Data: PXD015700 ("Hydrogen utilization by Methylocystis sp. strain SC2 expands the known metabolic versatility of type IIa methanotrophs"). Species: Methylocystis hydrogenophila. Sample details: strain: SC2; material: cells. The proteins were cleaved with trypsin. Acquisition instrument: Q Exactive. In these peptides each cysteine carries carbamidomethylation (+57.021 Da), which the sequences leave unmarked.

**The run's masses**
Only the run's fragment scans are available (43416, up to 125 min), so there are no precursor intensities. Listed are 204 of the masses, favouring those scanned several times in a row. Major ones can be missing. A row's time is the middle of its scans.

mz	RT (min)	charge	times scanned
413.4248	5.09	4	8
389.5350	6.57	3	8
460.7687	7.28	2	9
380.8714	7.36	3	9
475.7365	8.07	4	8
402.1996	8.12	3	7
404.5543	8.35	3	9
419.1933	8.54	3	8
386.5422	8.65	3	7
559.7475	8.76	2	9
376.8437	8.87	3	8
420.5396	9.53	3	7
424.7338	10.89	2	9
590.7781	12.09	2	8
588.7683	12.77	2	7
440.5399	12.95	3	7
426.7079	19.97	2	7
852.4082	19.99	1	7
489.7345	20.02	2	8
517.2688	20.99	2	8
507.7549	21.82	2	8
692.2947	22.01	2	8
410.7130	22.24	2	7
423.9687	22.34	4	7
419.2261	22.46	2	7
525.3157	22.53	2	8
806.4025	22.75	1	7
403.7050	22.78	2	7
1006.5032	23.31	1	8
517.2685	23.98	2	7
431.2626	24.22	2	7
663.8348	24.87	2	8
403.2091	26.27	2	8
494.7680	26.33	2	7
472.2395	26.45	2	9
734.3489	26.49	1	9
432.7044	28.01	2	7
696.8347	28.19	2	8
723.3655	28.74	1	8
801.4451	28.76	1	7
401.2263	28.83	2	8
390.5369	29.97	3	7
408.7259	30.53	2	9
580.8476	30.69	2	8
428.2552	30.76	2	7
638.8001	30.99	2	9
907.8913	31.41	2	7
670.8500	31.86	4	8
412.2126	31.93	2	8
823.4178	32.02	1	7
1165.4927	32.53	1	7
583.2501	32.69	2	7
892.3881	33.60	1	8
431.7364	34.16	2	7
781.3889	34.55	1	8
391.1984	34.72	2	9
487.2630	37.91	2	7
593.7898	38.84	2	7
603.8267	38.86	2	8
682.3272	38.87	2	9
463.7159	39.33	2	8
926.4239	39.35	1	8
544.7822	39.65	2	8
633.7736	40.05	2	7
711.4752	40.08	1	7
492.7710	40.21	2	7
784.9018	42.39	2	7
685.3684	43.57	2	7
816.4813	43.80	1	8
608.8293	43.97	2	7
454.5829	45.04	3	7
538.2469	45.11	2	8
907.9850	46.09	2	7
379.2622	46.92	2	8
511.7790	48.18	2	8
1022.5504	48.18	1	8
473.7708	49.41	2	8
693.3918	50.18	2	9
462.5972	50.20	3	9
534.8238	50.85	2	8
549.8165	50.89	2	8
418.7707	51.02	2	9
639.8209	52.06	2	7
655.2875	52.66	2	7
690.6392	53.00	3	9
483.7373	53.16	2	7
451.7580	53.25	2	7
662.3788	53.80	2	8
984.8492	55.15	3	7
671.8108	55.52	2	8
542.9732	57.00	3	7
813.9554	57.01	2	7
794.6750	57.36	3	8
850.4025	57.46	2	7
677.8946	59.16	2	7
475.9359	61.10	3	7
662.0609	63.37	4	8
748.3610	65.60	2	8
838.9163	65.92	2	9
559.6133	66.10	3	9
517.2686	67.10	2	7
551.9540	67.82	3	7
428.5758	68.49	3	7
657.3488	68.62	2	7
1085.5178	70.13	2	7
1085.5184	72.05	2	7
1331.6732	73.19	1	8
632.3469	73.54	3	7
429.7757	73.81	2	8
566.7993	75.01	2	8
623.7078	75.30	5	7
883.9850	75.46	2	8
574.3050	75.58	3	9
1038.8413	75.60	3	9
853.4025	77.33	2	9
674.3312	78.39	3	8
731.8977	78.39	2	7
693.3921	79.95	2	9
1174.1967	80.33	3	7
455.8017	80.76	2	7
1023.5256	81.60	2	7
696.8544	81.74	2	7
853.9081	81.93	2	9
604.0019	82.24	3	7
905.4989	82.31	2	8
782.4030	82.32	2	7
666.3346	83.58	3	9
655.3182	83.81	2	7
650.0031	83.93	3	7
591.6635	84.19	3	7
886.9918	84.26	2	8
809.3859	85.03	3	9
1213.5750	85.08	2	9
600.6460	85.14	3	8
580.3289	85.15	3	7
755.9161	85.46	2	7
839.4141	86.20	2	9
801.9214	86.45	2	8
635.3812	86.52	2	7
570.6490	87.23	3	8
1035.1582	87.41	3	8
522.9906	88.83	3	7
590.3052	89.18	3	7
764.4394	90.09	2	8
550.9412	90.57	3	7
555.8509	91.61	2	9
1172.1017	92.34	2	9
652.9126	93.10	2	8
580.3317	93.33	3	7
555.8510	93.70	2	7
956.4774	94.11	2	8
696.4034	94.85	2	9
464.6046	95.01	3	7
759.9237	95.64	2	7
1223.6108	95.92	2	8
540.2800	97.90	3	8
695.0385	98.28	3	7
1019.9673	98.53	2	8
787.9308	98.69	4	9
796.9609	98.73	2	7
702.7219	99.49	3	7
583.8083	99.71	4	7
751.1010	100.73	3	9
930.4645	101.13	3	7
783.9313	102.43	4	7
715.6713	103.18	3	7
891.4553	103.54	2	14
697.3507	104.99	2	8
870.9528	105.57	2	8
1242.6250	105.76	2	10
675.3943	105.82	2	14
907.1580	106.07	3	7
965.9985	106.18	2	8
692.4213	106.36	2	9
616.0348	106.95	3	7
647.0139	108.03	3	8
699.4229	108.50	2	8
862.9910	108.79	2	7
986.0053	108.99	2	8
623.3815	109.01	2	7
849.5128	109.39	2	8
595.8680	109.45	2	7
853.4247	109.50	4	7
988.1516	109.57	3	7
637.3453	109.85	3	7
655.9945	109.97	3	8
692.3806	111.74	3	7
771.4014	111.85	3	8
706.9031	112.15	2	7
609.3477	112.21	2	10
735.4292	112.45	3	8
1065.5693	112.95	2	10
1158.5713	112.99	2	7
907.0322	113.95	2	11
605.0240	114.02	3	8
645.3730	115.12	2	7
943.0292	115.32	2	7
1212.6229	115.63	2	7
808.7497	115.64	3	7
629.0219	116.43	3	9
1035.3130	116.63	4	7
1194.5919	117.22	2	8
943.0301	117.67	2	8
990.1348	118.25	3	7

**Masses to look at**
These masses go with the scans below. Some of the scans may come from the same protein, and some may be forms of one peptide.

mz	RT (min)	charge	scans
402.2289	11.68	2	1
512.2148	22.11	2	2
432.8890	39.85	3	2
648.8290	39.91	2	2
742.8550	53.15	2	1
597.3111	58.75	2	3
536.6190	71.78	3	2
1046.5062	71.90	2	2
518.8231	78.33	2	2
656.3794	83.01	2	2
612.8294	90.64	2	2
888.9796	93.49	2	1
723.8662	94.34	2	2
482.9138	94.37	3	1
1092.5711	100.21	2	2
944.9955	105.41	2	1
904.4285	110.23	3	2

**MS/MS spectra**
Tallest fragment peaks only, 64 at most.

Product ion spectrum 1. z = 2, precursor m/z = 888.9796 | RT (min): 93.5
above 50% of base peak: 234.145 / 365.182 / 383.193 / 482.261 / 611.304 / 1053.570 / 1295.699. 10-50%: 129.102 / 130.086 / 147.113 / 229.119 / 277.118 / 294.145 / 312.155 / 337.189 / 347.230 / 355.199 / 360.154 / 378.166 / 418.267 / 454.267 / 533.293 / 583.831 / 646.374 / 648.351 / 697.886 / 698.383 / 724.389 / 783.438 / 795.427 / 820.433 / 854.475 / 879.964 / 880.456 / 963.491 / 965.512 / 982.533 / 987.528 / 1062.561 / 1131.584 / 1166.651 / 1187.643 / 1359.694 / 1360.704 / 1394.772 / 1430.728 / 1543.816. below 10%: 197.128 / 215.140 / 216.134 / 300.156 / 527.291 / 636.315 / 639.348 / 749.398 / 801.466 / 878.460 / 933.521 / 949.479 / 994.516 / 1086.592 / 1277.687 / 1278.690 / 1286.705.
First choice: (pyro)-QLSAVELAQAHIDAISK (very strong, 99%)
Interpreted peaks: 129.10 y1-H2O, 130.09 y1-NH3, 147.11 y1, 197.13 a2, 216.13 y2-H2O, 229.12 internal-VE, 234.15 y2, 294.15 b3-H2O, 300.16 internal-AVE, 312.16 b3, 347.23 y3, 355.20 a4, 365.18 b4-H2O, 383.19 b4, 418.27 y4, 454.27 a5, 482.26 b5, 527.29 y10^2+, 533.29 y5, 583.83 y11^2+, 611.30 b6, 639.35 y12-H2O^2+, 646.37 y6, 648.35 y12^2+, 697.89 y13^2+, 698.38 y13^2+ isotope, 724.39 b7, 783.44 y7, 795.43 b8, 854.48 y8, 965.51 y9-NH3, 982.53 y9, 994.52 b10, 1053.57 y10, 1131.58 b11, 1166.65 y11, 1277.69 y12-H2O, 1278.69 y12-H2O isotope, 1295.70 y12, 1359.69 b13, 1360.70 b13 isotope, 1394.77 y13, 1430.73 b14, 1543.82 b15

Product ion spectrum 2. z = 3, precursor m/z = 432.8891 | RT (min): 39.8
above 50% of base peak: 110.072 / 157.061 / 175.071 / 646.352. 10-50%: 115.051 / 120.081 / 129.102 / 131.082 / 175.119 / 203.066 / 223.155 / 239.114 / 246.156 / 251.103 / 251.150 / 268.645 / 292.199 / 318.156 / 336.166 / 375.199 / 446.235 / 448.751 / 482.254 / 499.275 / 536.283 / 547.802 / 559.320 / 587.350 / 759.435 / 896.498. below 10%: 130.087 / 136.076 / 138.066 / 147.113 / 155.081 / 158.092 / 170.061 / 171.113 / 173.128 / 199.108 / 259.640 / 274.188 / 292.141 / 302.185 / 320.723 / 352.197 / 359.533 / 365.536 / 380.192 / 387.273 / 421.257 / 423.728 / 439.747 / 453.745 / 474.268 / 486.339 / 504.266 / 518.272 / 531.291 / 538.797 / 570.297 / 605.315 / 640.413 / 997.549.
First choice: SDPTHLSLAEAR (very strong, 99%)
Interpreted peaks: 110.07 imm. H, 158.09 y1-NH3, 171.11 internal-PT-CO, 175.07 a2, 175.12 y1, 199.11 internal-PT, 203.07 b2, 223.16 internal-HL-CO, 239.11 internal-TH, 246.16 y2, 251.15 internal-HL, 318.16 internal-PTH-H2O, 336.17 internal-PTH, 352.20 internal-THL, 365.54 y10^3+, 375.20 y3, 439.75 y8-H2O^2+, 446.24 y4, 448.75 y8^2+, 499.28 y9^2+, 536.28 internal-PTHLS, 538.80 y10-H2O^2+, 547.80 y10^2+, 559.32 y5, 605.32 y11^2+, 646.35 y6, 759.44 y7, 896.50 y8, 997.55 y9

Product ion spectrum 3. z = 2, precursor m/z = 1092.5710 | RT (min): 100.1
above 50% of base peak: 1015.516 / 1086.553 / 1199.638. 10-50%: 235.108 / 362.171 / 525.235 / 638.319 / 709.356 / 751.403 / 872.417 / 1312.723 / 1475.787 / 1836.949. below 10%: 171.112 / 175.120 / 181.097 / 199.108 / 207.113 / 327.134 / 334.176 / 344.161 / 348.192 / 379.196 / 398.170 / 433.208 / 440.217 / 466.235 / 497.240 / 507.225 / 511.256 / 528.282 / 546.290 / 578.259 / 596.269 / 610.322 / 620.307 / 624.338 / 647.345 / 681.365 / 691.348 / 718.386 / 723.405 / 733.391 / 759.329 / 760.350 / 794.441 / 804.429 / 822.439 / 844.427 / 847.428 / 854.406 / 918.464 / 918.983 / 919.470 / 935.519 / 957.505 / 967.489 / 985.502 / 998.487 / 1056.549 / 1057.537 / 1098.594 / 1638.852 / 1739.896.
First choice: YALPTYYIIAPAEASSNLAR (very strong, 99%)
Interpreted peaks: 171.11 internal-PT-CO, 175.12 y1, 181.10 internal-PT-H2O, 199.11 internal-PT, 207.11 a2, 235.11 b2, 327.13 internal-YY, 344.16 internal-PTY-H2O, 348.19 b3, 362.17 internal-PTY, 440.22 internal-YYI, 525.24 internal-PTYY, 528.28 b5-H2O, 546.29 b5, 638.32 internal-PTYYI, 647.35 y6, 681.37 a6, 691.35 b6-H2O, 709.36 b6, 718.39 y7, 751.40 internal-PTYYII, 844.43 a7, 847.43 y8, 854.41 b7-H2O, 872.42 b7, 918.46 y9, 918.98 y17^2+, 957.51 a8, 967.49 b8-H2O, 985.50 b8, 998.49 y10-NH3, 1015.52 y10, 1086.55 y11, 1098.59 b9, 1199.64 y12, 1312.72 y13, 1475.79 y14, 1638.85 y15, 1739.90 y16, 1836.95 y17

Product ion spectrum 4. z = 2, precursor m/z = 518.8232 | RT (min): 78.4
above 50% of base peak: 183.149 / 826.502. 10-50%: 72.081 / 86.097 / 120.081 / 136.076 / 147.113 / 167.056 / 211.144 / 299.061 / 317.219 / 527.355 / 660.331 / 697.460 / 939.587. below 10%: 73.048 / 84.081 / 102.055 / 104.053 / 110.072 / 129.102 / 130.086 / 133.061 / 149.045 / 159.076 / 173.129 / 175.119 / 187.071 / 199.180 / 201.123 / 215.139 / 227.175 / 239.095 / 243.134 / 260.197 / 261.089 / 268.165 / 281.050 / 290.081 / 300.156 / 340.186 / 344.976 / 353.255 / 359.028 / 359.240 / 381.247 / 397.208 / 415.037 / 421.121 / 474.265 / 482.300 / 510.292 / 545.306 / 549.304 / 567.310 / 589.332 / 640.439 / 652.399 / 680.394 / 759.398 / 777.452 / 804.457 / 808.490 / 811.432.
First choice: PLEGLPLGIK (very strong, 99%)
Interpreted peaks: 84.08 imm. K-NH3, 86.10 imm. L/I, 102.06 imm. E, 129.10 y1-H2O, 130.09 y1-NH3, 147.11 y1, 159.08 internal-EG-CO, 183.15 a2, 187.07 internal-EG, 211.14 b2, 215.14 internal-LE-CO, 243.13 internal-LE, 260.20 y2, 268.17 internal-GLP, 300.16 internal-LEG, 317.22 y3, 340.19 b3, 381.25 internal-GLPL, 397.21 b4, 482.30 a5, 510.29 b5, 527.36 y5, 589.33 b6-H2O, 640.44 y6, 697.46 y7, 777.45 b8, 808.49 y8-H2O, 826.50 y8, 939.59 y9

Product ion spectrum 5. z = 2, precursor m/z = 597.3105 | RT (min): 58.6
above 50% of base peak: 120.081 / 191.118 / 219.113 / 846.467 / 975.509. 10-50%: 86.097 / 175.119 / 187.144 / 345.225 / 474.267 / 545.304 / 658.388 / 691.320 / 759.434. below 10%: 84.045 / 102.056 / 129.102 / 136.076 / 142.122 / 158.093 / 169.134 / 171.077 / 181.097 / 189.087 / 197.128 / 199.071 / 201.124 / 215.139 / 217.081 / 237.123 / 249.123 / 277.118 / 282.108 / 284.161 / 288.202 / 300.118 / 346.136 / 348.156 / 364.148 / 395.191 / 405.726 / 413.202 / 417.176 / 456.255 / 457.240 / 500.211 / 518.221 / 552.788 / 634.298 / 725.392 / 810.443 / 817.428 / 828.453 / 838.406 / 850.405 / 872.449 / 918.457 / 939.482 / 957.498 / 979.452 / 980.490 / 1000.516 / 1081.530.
First choice: AFESTLAEGIR (very strong, 99%)
Interpreted peaks: 84.05 imm. E-H2O, 86.10 imm. L/I, 102.06 imm. E, 120.08 imm. F, 158.09 y1-NH3, 171.08 internal-ST-H2O, 175.12 y1, 187.14 internal-TL-CO, 189.09 internal-ST, 191.12 a2, 197.13 internal-TL-H2O, 199.07 internal-ES-H2O, 215.14 internal-TL, 217.08 internal-ES, 219.11 b2, 249.12 internal-FE-CO, 277.12 internal-FE, 288.20 y2, 345.23 y3, 348.16 b3, 364.15 internal-FES, 417.18 b4-H2O, 456.26 y4-H2O, 457.24 y4-NH3, 474.27 y4, 518.22 b5-H2O, 545.30 y5, 552.79 y10-H2O^2+, 658.39 y6, 759.43 y7, 828.45 y8-H2O, 846.47 y8, 957.50 y9-H2O, 975.51 y9

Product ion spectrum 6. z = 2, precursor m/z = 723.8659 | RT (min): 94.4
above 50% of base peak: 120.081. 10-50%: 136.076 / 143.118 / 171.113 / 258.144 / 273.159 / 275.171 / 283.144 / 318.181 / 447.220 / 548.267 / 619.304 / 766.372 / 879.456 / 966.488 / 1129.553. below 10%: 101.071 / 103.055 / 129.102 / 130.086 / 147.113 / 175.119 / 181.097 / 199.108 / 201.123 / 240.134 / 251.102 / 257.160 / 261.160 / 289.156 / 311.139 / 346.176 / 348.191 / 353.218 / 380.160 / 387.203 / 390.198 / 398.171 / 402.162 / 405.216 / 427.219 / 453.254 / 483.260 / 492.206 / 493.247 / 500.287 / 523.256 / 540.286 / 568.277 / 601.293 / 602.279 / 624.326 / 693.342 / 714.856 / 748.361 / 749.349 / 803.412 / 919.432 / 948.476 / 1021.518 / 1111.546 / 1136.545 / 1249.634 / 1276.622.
First choice: GLFYSLFATGDQK (very strong, 99%)
Interpreted peaks: 101.07 imm. Q, 120.08 imm. F, 129.10 y1-H2O, 130.09 y1-NH3, 136.08 imm. Y, 143.12 a2, 147.11 y1, 171.11 b2, 201.12 internal-SL, 251.10 internal-YS, 257.16 y2-H2O, 258.14 y2-NH3, 261.16 internal-LF, 275.17 y2, 283.14 internal-FY-CO, 311.14 internal-FY, 318.18 b3, 348.19 internal-SLF, 380.16 internal-FYS-H2O, 390.20 y3, 398.17 internal-FYS, 402.16 internal-TGDQ, 447.22 y4, 548.27 y5, 568.28 b5, 601.29 y6-H2O, 602.28 y6-NH3, 619.30 y6, 714.86 prec-H2O^2+, 748.36 y7-H2O, 749.35 y7-NH3, 766.37 y7, 879.46 y8, 948.48 y9-H2O, 966.49 y9, 1111.55 y10-H2O, 1129.55 y10, 1276.62 y11

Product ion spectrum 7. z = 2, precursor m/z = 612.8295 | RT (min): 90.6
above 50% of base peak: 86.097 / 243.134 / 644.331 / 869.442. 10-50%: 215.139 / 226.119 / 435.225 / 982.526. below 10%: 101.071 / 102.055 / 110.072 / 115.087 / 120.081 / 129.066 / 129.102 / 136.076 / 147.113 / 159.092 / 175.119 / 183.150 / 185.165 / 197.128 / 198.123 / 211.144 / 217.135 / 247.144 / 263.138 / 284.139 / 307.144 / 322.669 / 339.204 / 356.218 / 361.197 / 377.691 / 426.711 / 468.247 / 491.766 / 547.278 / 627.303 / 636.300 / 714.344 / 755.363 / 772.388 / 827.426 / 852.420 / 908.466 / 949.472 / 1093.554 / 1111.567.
First choice: IELPQPWWR (very strong, 99%)
Interpreted peaks: 86.10 imm. L/I, 101.07 imm. Q, 102.06 imm. E, 159.09 imm. W, 175.12 y1, 183.15 internal-LP-CO, 198.12 internal-PQ-CO, 211.14 internal-LP, 215.14 a2, 226.12 internal-PQ, 243.13 b2, 284.14 internal-PW, 322.67 y4^2+, 339.20 internal-LPQ, 356.22 b3, 361.20 y2, 426.71 y6-NH3^2+, 435.23 y6^2+, 468.25 internal-ELPQ, 491.77 y7^2+, 547.28 y3, 627.30 y4-NH3, 644.33 y4, 755.36 y5-NH3, 772.39 y5, 852.42 y6-NH3, 869.44 y6, 982.53 y7, 1093.55 y8-H2O, 1111.57 y8

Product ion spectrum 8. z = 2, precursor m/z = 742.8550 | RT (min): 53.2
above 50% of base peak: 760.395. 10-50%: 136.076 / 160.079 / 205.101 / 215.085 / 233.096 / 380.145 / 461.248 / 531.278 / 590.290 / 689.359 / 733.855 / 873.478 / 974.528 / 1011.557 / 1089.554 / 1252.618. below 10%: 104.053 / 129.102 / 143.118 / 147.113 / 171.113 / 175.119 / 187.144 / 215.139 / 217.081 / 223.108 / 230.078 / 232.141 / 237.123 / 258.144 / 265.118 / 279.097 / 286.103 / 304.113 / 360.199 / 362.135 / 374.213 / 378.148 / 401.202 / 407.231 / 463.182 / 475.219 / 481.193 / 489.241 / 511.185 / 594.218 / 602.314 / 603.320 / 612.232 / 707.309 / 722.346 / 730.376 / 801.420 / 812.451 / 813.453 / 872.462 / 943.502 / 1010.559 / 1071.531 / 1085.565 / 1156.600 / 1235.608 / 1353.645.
First choice: MTYDTIAVETQGR (very strong, 99%)
Interpreted peaks: 104.05 imm. M, 136.08 imm. Y, 175.12 y1, 187.14 internal-TI-CO, 205.10 a2, 215.09 b2-H2O, 215.14 internal-TI, 217.08 internal-DT, 232.14 y2, 233.10 b2, 237.12 internal-TY-CO, 265.12 internal-TY, 279.10 internal-YD, 360.20 y3, 362.14 internal-TYD-H2O, 378.15 b3-H2O, 380.15 internal-TYD, 401.20 internal-DTIA, 461.25 y4, 481.19 internal-TYDT, 511.19 b4, 590.29 y5, 594.22 b5-H2O, 612.23 b5, 689.36 y6, 707.31 b6-H2O, 733.86 prec-H2O^2+, 760.40 y7, 873.48 y8, 974.53 y9, 1089.55 y10, 1252.62 y11
Probable second peptide in the scan: GLSTDPTPIAPGETK (2+, m/z 742.38): 147.11 y1, 171.11 b2, 258.14 b3, 531.28 y5, 602.31 y6, 812.45 y8, 1010.56 y10

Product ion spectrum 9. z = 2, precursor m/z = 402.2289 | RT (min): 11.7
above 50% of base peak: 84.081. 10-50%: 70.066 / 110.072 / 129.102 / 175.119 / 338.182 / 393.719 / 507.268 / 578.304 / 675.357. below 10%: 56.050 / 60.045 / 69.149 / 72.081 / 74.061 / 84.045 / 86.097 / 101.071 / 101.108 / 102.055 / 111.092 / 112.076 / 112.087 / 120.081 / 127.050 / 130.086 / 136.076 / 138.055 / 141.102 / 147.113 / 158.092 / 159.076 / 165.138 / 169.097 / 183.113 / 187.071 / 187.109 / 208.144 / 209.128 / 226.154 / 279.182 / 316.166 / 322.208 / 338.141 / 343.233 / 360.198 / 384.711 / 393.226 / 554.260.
First choice: KPAFANR (very strong, 99%)
Interpreted peaks: 70.07 imm. P, 84.08 imm. K-NH3, 101.11 a1, 112.09 imm. R-NH3, 120.08 imm. F, 141.10 internal-PA-CO, 158.09 y1-NH3, 169.10 internal-PA, 175.12 y1, 208.14 b2-H2O, 209.13 b2-NH3, 226.15 b2, 279.18 b3-H2O, 316.17 internal-PAF, 338.18 y6^2+, 360.20 y3, 393.23 prec-H2O^2+, 393.72 prec-NH3^2+, 507.27 y4, 578.30 y5, 675.36 y6

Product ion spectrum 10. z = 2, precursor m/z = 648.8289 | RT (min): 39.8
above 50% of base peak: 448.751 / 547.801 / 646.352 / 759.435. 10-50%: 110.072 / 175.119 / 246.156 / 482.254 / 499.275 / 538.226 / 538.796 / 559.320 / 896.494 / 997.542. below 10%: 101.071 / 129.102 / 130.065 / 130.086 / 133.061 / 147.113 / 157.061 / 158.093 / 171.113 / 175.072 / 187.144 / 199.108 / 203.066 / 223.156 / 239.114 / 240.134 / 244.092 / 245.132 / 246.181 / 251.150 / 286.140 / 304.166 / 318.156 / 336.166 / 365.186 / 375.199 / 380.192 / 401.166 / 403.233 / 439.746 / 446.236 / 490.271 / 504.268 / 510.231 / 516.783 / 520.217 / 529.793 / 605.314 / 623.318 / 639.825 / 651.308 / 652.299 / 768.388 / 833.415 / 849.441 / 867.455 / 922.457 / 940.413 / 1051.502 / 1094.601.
Same neutral mass as scan 2, at another charge and at about the same time. Recurring here: scan 2's y6, y7, y8, y8^2+, y9, y9^2+, y10^2+ and y11^2+.
First choice: SDPTHLSLAEAR (very strong, 99%)
Interpreted peaks: 110.07 imm. H, 158.09 y1-NH3, 171.11 internal-PT-CO, 175.07 a2, 175.12 y1, 199.11 internal-PT, 203.07 b2, 223.16 internal-HL-CO, 239.11 internal-TH, 246.16 y2, 251.15 internal-HL, 318.16 internal-PTH-H2O, 336.17 internal-PTH, 375.20 y3, 401.17 b4, 439.75 y8-H2O^2+, 446.24 y4, 448.75 y8^2+, 490.27 y9-H2O^2+, 499.28 y9^2+, 510.23 a5, 520.22 b5-H2O, 538.23 b5, 538.80 y10-H2O^2+, 547.80 y10^2+, 559.32 y5, 605.31 y11^2+, 623.32 a6, 639.83 prec-H2O^2+, 646.35 y6, 651.31 b6, 759.44 y7, 833.42 b8-H2O, 896.49 y8, 922.46 b9, 997.54 y9, 1051.50 b10, 1094.60 y10

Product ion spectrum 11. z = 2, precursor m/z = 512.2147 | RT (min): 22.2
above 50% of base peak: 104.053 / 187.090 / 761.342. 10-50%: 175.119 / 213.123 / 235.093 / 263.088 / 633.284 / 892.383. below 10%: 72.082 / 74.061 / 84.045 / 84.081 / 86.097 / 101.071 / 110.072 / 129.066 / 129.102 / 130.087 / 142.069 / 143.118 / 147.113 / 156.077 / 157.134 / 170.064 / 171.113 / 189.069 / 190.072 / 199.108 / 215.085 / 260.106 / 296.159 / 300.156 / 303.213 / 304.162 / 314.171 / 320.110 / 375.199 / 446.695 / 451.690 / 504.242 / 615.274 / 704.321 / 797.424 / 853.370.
First choice: MMGAEEAER (very strong, 99%)
Interpreted peaks: 84.05 imm. E-H2O, 101.07 internal-GA-CO, 104.05 imm. M, 129.07 internal-GA, 175.12 y1, 189.07 internal-MG, 235.09 a2, 260.11 internal-MGA, 263.09 b2, 304.16 y2, 320.11 b3, 375.20 y3, 446.70 y8^2+, 504.24 y4, 615.27 y5-H2O, 633.28 y5, 704.32 y6, 761.34 y7, 892.38 y8

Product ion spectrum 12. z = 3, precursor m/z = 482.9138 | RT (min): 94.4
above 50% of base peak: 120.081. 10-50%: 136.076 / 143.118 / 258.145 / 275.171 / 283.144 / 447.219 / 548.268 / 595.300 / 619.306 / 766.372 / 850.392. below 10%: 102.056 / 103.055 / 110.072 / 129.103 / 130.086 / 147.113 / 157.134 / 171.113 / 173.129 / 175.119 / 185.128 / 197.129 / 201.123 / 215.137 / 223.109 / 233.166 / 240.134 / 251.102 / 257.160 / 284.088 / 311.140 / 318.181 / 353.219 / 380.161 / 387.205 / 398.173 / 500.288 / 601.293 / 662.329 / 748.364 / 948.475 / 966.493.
Same neutral mass as scan 6, in a different charge state and at about the same time. The peaks in common include that scan's b3, y1, y2, y4, y5, y6, y7 and y9.
First choice: GLFYSLFATGDQK (very strong, 99%)
Interpreted peaks: 120.08 imm. F, 129.10 y1-H2O, 130.09 y1-NH3, 136.08 imm. Y, 143.12 a2, 147.11 y1, 171.11 b2, 173.13 internal-SL-CO, 201.12 internal-SL, 223.11 internal-YS-CO, 251.10 internal-YS, 257.16 y2-H2O, 258.15 y2-NH3, 275.17 y2, 283.14 internal-FY-CO, 311.14 internal-FY, 318.18 b3, 380.16 internal-FYS-H2O, 398.17 internal-FYS, 447.22 y4, 548.27 y5, 601.29 y6-H2O, 619.31 y6, 748.36 y7-H2O, 766.37 y7, 948.48 y9-H2O, 966.49 y9

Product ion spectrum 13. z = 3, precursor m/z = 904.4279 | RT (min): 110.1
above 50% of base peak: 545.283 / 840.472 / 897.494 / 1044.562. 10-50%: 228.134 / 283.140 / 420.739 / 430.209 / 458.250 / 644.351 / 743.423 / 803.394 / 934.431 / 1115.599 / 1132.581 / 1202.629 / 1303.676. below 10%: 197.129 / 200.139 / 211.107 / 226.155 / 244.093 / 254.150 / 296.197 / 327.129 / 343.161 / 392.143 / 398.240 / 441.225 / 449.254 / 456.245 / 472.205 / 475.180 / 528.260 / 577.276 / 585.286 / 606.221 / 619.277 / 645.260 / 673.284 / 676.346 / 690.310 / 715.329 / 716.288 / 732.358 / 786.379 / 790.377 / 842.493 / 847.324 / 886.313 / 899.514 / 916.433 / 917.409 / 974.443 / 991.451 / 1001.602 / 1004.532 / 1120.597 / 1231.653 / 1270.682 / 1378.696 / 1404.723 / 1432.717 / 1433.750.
First choice: LNLDEFAMGSSNETSAFGPVVSPWR (very strong, 99%)
Interpreted peaks: 197.13 internal-PV, 200.14 a2, 211.11 b2-NH3, 228.13 b2, 244.09 internal-NE, 254.15 internal-GPV, 296.20 internal-PVV, 343.16 internal-NLD, 392.14 internal-DEF, 420.74 y7^2+, 441.23 y3-NH3, 449.25 y8^2+, 456.25 b4, 458.25 y3, 472.21 internal-NLDE, 528.26 y4-NH3, 545.28 y4, 585.29 b5, 644.35 y5, 715.33 b6-NH3, 732.36 b6, 743.42 y6, 803.39 b7, 840.47 y7, 897.49 y8, 917.41 b8-NH3, 934.43 b8, 991.45 b9, 1044.56 y9, 1115.60 y10, 1202.63 y11, 1303.68 y12, 1432.72 y13

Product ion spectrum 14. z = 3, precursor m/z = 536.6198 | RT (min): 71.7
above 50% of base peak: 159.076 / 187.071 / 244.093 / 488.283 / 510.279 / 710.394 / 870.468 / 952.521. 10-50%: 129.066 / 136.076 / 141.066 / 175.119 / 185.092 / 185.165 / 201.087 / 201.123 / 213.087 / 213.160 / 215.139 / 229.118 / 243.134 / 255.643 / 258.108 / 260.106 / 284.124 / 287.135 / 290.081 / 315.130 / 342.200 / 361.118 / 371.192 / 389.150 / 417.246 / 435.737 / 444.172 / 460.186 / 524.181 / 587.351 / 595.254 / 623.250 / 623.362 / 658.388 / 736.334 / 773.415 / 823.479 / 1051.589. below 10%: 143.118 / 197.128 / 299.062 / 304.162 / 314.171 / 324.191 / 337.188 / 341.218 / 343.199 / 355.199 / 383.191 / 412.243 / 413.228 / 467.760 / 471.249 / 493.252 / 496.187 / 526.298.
First choice: DAGAEIVEISLPHTR (very strong, 99%)
Interpreted peaks: 129.07 internal-AG, 159.08 a2, 175.12 y1, 185.17 internal-IV-CO, 187.07 b2, 201.09 internal-AE, 201.12 internal-IS, 213.16 internal-IV, 215.14 internal-EI-CO, 229.12 internal-VE, 243.13 internal-EI, 244.09 b3, 255.64 y4^2+, 258.11 internal-GAE, 287.14 a4, 314.17 internal-AEI, 315.13 b4, 324.19 internal-EIV-H2O, 342.20 internal-EIV, 371.19 internal-GAEI, 412.24 y7^2+, 413.23 y3, 444.17 b5, 467.76 y8-H2O^2+, 471.25 internal-EIVE, 493.25 y4-NH3, 510.28 y4, 526.30 y9^2+, 623.36 y5, 710.39 y6, 823.48 y7, 952.52 y8, 1051.59 y9
Probable second peptide in the scan: VCEAYIPDAVAIER (3+, m/z 535.94): 260.11 b2, 304.16 y2, 389.15 b3, 417.25 y3, 460.19 b4, 488.28 y4, 587.35 y5, 623.25 b5, 658.39 y6, 736.33 b6, 773.42 y7, 870.47 y8

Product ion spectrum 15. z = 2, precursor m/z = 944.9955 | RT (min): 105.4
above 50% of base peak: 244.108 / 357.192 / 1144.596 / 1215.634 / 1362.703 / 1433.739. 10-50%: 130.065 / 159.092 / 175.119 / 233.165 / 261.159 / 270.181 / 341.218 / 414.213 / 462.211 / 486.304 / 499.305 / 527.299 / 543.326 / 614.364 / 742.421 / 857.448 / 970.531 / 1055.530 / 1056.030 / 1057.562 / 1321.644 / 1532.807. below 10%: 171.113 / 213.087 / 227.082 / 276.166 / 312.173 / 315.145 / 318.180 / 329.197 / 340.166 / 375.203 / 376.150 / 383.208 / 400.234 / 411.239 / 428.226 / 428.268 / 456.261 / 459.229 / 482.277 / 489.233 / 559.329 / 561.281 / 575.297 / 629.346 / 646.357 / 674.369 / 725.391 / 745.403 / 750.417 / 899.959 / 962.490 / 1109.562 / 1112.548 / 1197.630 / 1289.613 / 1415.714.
First choice: WGIVAFASSLDQAGPITR (very strong, 99%)
Interpreted peaks: 159.09 imm. W, 171.11 internal-GI, 175.12 y1, 244.11 b2, 270.18 internal-GIV, 276.17 y2, 318.18 internal-VAF, 329.20 a3, 341.22 internal-GIVA, 357.19 b3, 428.27 a4, 456.26 b4, 486.30 y4, 499.31 a5, 527.30 b5, 543.33 y5, 614.36 y6, 674.37 b6, 725.39 y7-NH3, 742.42 y7, 745.40 b7, 857.45 y8, 970.53 y9, 1057.56 y10, 1144.60 y11, 1197.63 y12-H2O, 1215.63 y12, 1362.70 y13, 1433.74 y14, 1532.81 y15

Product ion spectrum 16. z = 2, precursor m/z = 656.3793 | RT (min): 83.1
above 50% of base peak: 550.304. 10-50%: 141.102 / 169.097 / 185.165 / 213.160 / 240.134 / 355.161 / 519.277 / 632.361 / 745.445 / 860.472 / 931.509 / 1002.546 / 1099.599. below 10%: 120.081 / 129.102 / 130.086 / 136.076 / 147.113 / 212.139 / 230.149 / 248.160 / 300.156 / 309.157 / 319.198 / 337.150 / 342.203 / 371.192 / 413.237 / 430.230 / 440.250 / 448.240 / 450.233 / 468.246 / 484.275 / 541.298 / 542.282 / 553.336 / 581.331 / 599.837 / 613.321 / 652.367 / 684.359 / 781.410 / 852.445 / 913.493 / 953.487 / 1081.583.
First choice: IVPAADLLAEATK (very strong, 99%)
Interpreted peaks: 129.10 y1-H2O, 130.09 y1-NH3, 141.10 internal-PA-CO, 147.11 y1, 169.10 internal-PA, 185.17 a2, 213.16 b2, 230.15 y2-H2O, 240.13 internal-PAA, 248.16 y2, 300.16 internal-ADL, 319.20 y3, 342.20 internal-DLL, 355.16 internal-PAAD, 371.19 internal-AADL, 413.24 internal-ADLL, 430.23 y4-H2O, 448.24 y4, 468.25 internal-PAADL, 519.28 y5, 541.30 y11-H2O^2+, 550.30 y11^2+, 581.33 internal-PAADLL, 599.84 y12^2+, 632.36 y6, 745.45 y7, 860.47 y8, 913.49 y9-H2O, 931.51 y9, 1002.55 y10, 1081.58 y11-H2O, 1099.60 y11

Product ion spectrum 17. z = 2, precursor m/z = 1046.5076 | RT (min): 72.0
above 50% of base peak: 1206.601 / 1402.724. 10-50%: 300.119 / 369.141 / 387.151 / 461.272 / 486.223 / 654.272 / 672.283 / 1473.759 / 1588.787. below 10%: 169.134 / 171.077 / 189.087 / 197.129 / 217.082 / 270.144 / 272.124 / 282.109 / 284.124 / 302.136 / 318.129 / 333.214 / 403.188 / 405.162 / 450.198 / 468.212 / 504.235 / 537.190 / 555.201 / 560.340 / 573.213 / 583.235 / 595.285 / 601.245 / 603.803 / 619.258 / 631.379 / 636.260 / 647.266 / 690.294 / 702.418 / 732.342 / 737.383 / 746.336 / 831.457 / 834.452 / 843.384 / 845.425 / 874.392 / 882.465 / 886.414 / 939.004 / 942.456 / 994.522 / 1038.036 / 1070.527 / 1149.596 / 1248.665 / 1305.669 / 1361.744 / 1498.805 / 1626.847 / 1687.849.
First choice: DTTSVDAPVPDYEAAVGASVK (very strong, 99%)
Interpreted peaks: 169.13 internal-PV-CO, 189.09 a2, 197.13 internal-PV, 217.08 b2, 272.12 internal-EAA, 284.12 internal-DAP, 300.12 b3-H2O, 302.14 internal-SVD, 318.13 b3, 333.21 y3, 387.15 b4-H2O, 405.16 b4, 461.27 y5, 486.22 b5-H2O, 504.24 b5, 560.34 y6, 595.29 y12-NH3^2+, 601.25 b6-H2O, 603.80 y12^2+, 619.26 b6, 631.38 y7, 647.27 internal-PDYEAA, 672.28 b7-H2O, 690.29 b7, 702.42 y8, 737.38 y15^2+, 831.46 y9, 886.41 b9, 994.52 y10, 1206.60 y12, 1305.67 y13, 1402.72 y14, 1473.76 y15, 1588.79 y16, 1687.85 y17

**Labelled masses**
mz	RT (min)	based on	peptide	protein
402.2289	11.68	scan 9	KPAFANR	Enoyl-CoA hydratase (A0ABX6EEA7)
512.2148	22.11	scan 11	MMGAEEAER	Enoyl-CoA hydratase (A0ABX6EEA7)
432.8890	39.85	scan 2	SDPTHLSLAEAR	gatA
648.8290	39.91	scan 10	SDPTHLSLAEAR	gatA
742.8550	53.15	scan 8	MTYDTIAVETQGR	Enoyl-CoA hydratase (A0ABX6EEA7)
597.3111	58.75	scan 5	AFESTLAEGIR	Enoyl-CoA hydratase (A0ABX6EEA7)
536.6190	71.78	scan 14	DAGAEIVEISLPHTR	gatA
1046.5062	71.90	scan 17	DTTSVDAPVPDYEAAVGASVK	gatA
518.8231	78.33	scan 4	PLEGLPLGIK	gatA
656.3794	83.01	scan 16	IVPAADLLAEATK	Enoyl-CoA hydratase (A0ABX6EEA7)
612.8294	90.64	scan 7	IELPQPWWR	gatA
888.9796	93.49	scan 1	(pyro)-QLSAVELAQAHIDAISK	gatA
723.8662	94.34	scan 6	GLFYSLFATGDQK	Enoyl-CoA hydratase (A0ABX6EEA7)
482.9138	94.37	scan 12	GLFYSLFATGDQK	Enoyl-CoA hydratase (A0ABX6EEA7)
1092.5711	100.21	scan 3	YALPTYYIIAPAEASSNLAR	gatA
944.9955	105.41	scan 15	WGIVAFASSLDQAGPITR	gatA
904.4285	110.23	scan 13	LNLDEFAMGSSNETSAFGPVVSPWR	gatA

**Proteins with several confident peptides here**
- Scans 1, 2, 3, 4, 7, 10, 13, 14, 15 and 17: 9 peptides of Glutamyl-tRNA(Gln) amidotransferase subunit A (gatA, A0A3G8M489, Methylocystis rosea). These scans cover residues 2-13, 20-36, 69-78, 121-145, 206-223, 242-262, 294-328 and 486-494 of its 496 residues.
- Scans 5, 6, 8, 9, 11, 12 and 16: 6 peptides of Enoyl-CoA hydratase (F7D13_01605, A0ABX6EEA7, Methylocystis rosea). These scans cover residues 1-13, 164-172, 179-191, 214-224, 228-240 and 251-257 of its 257 residues.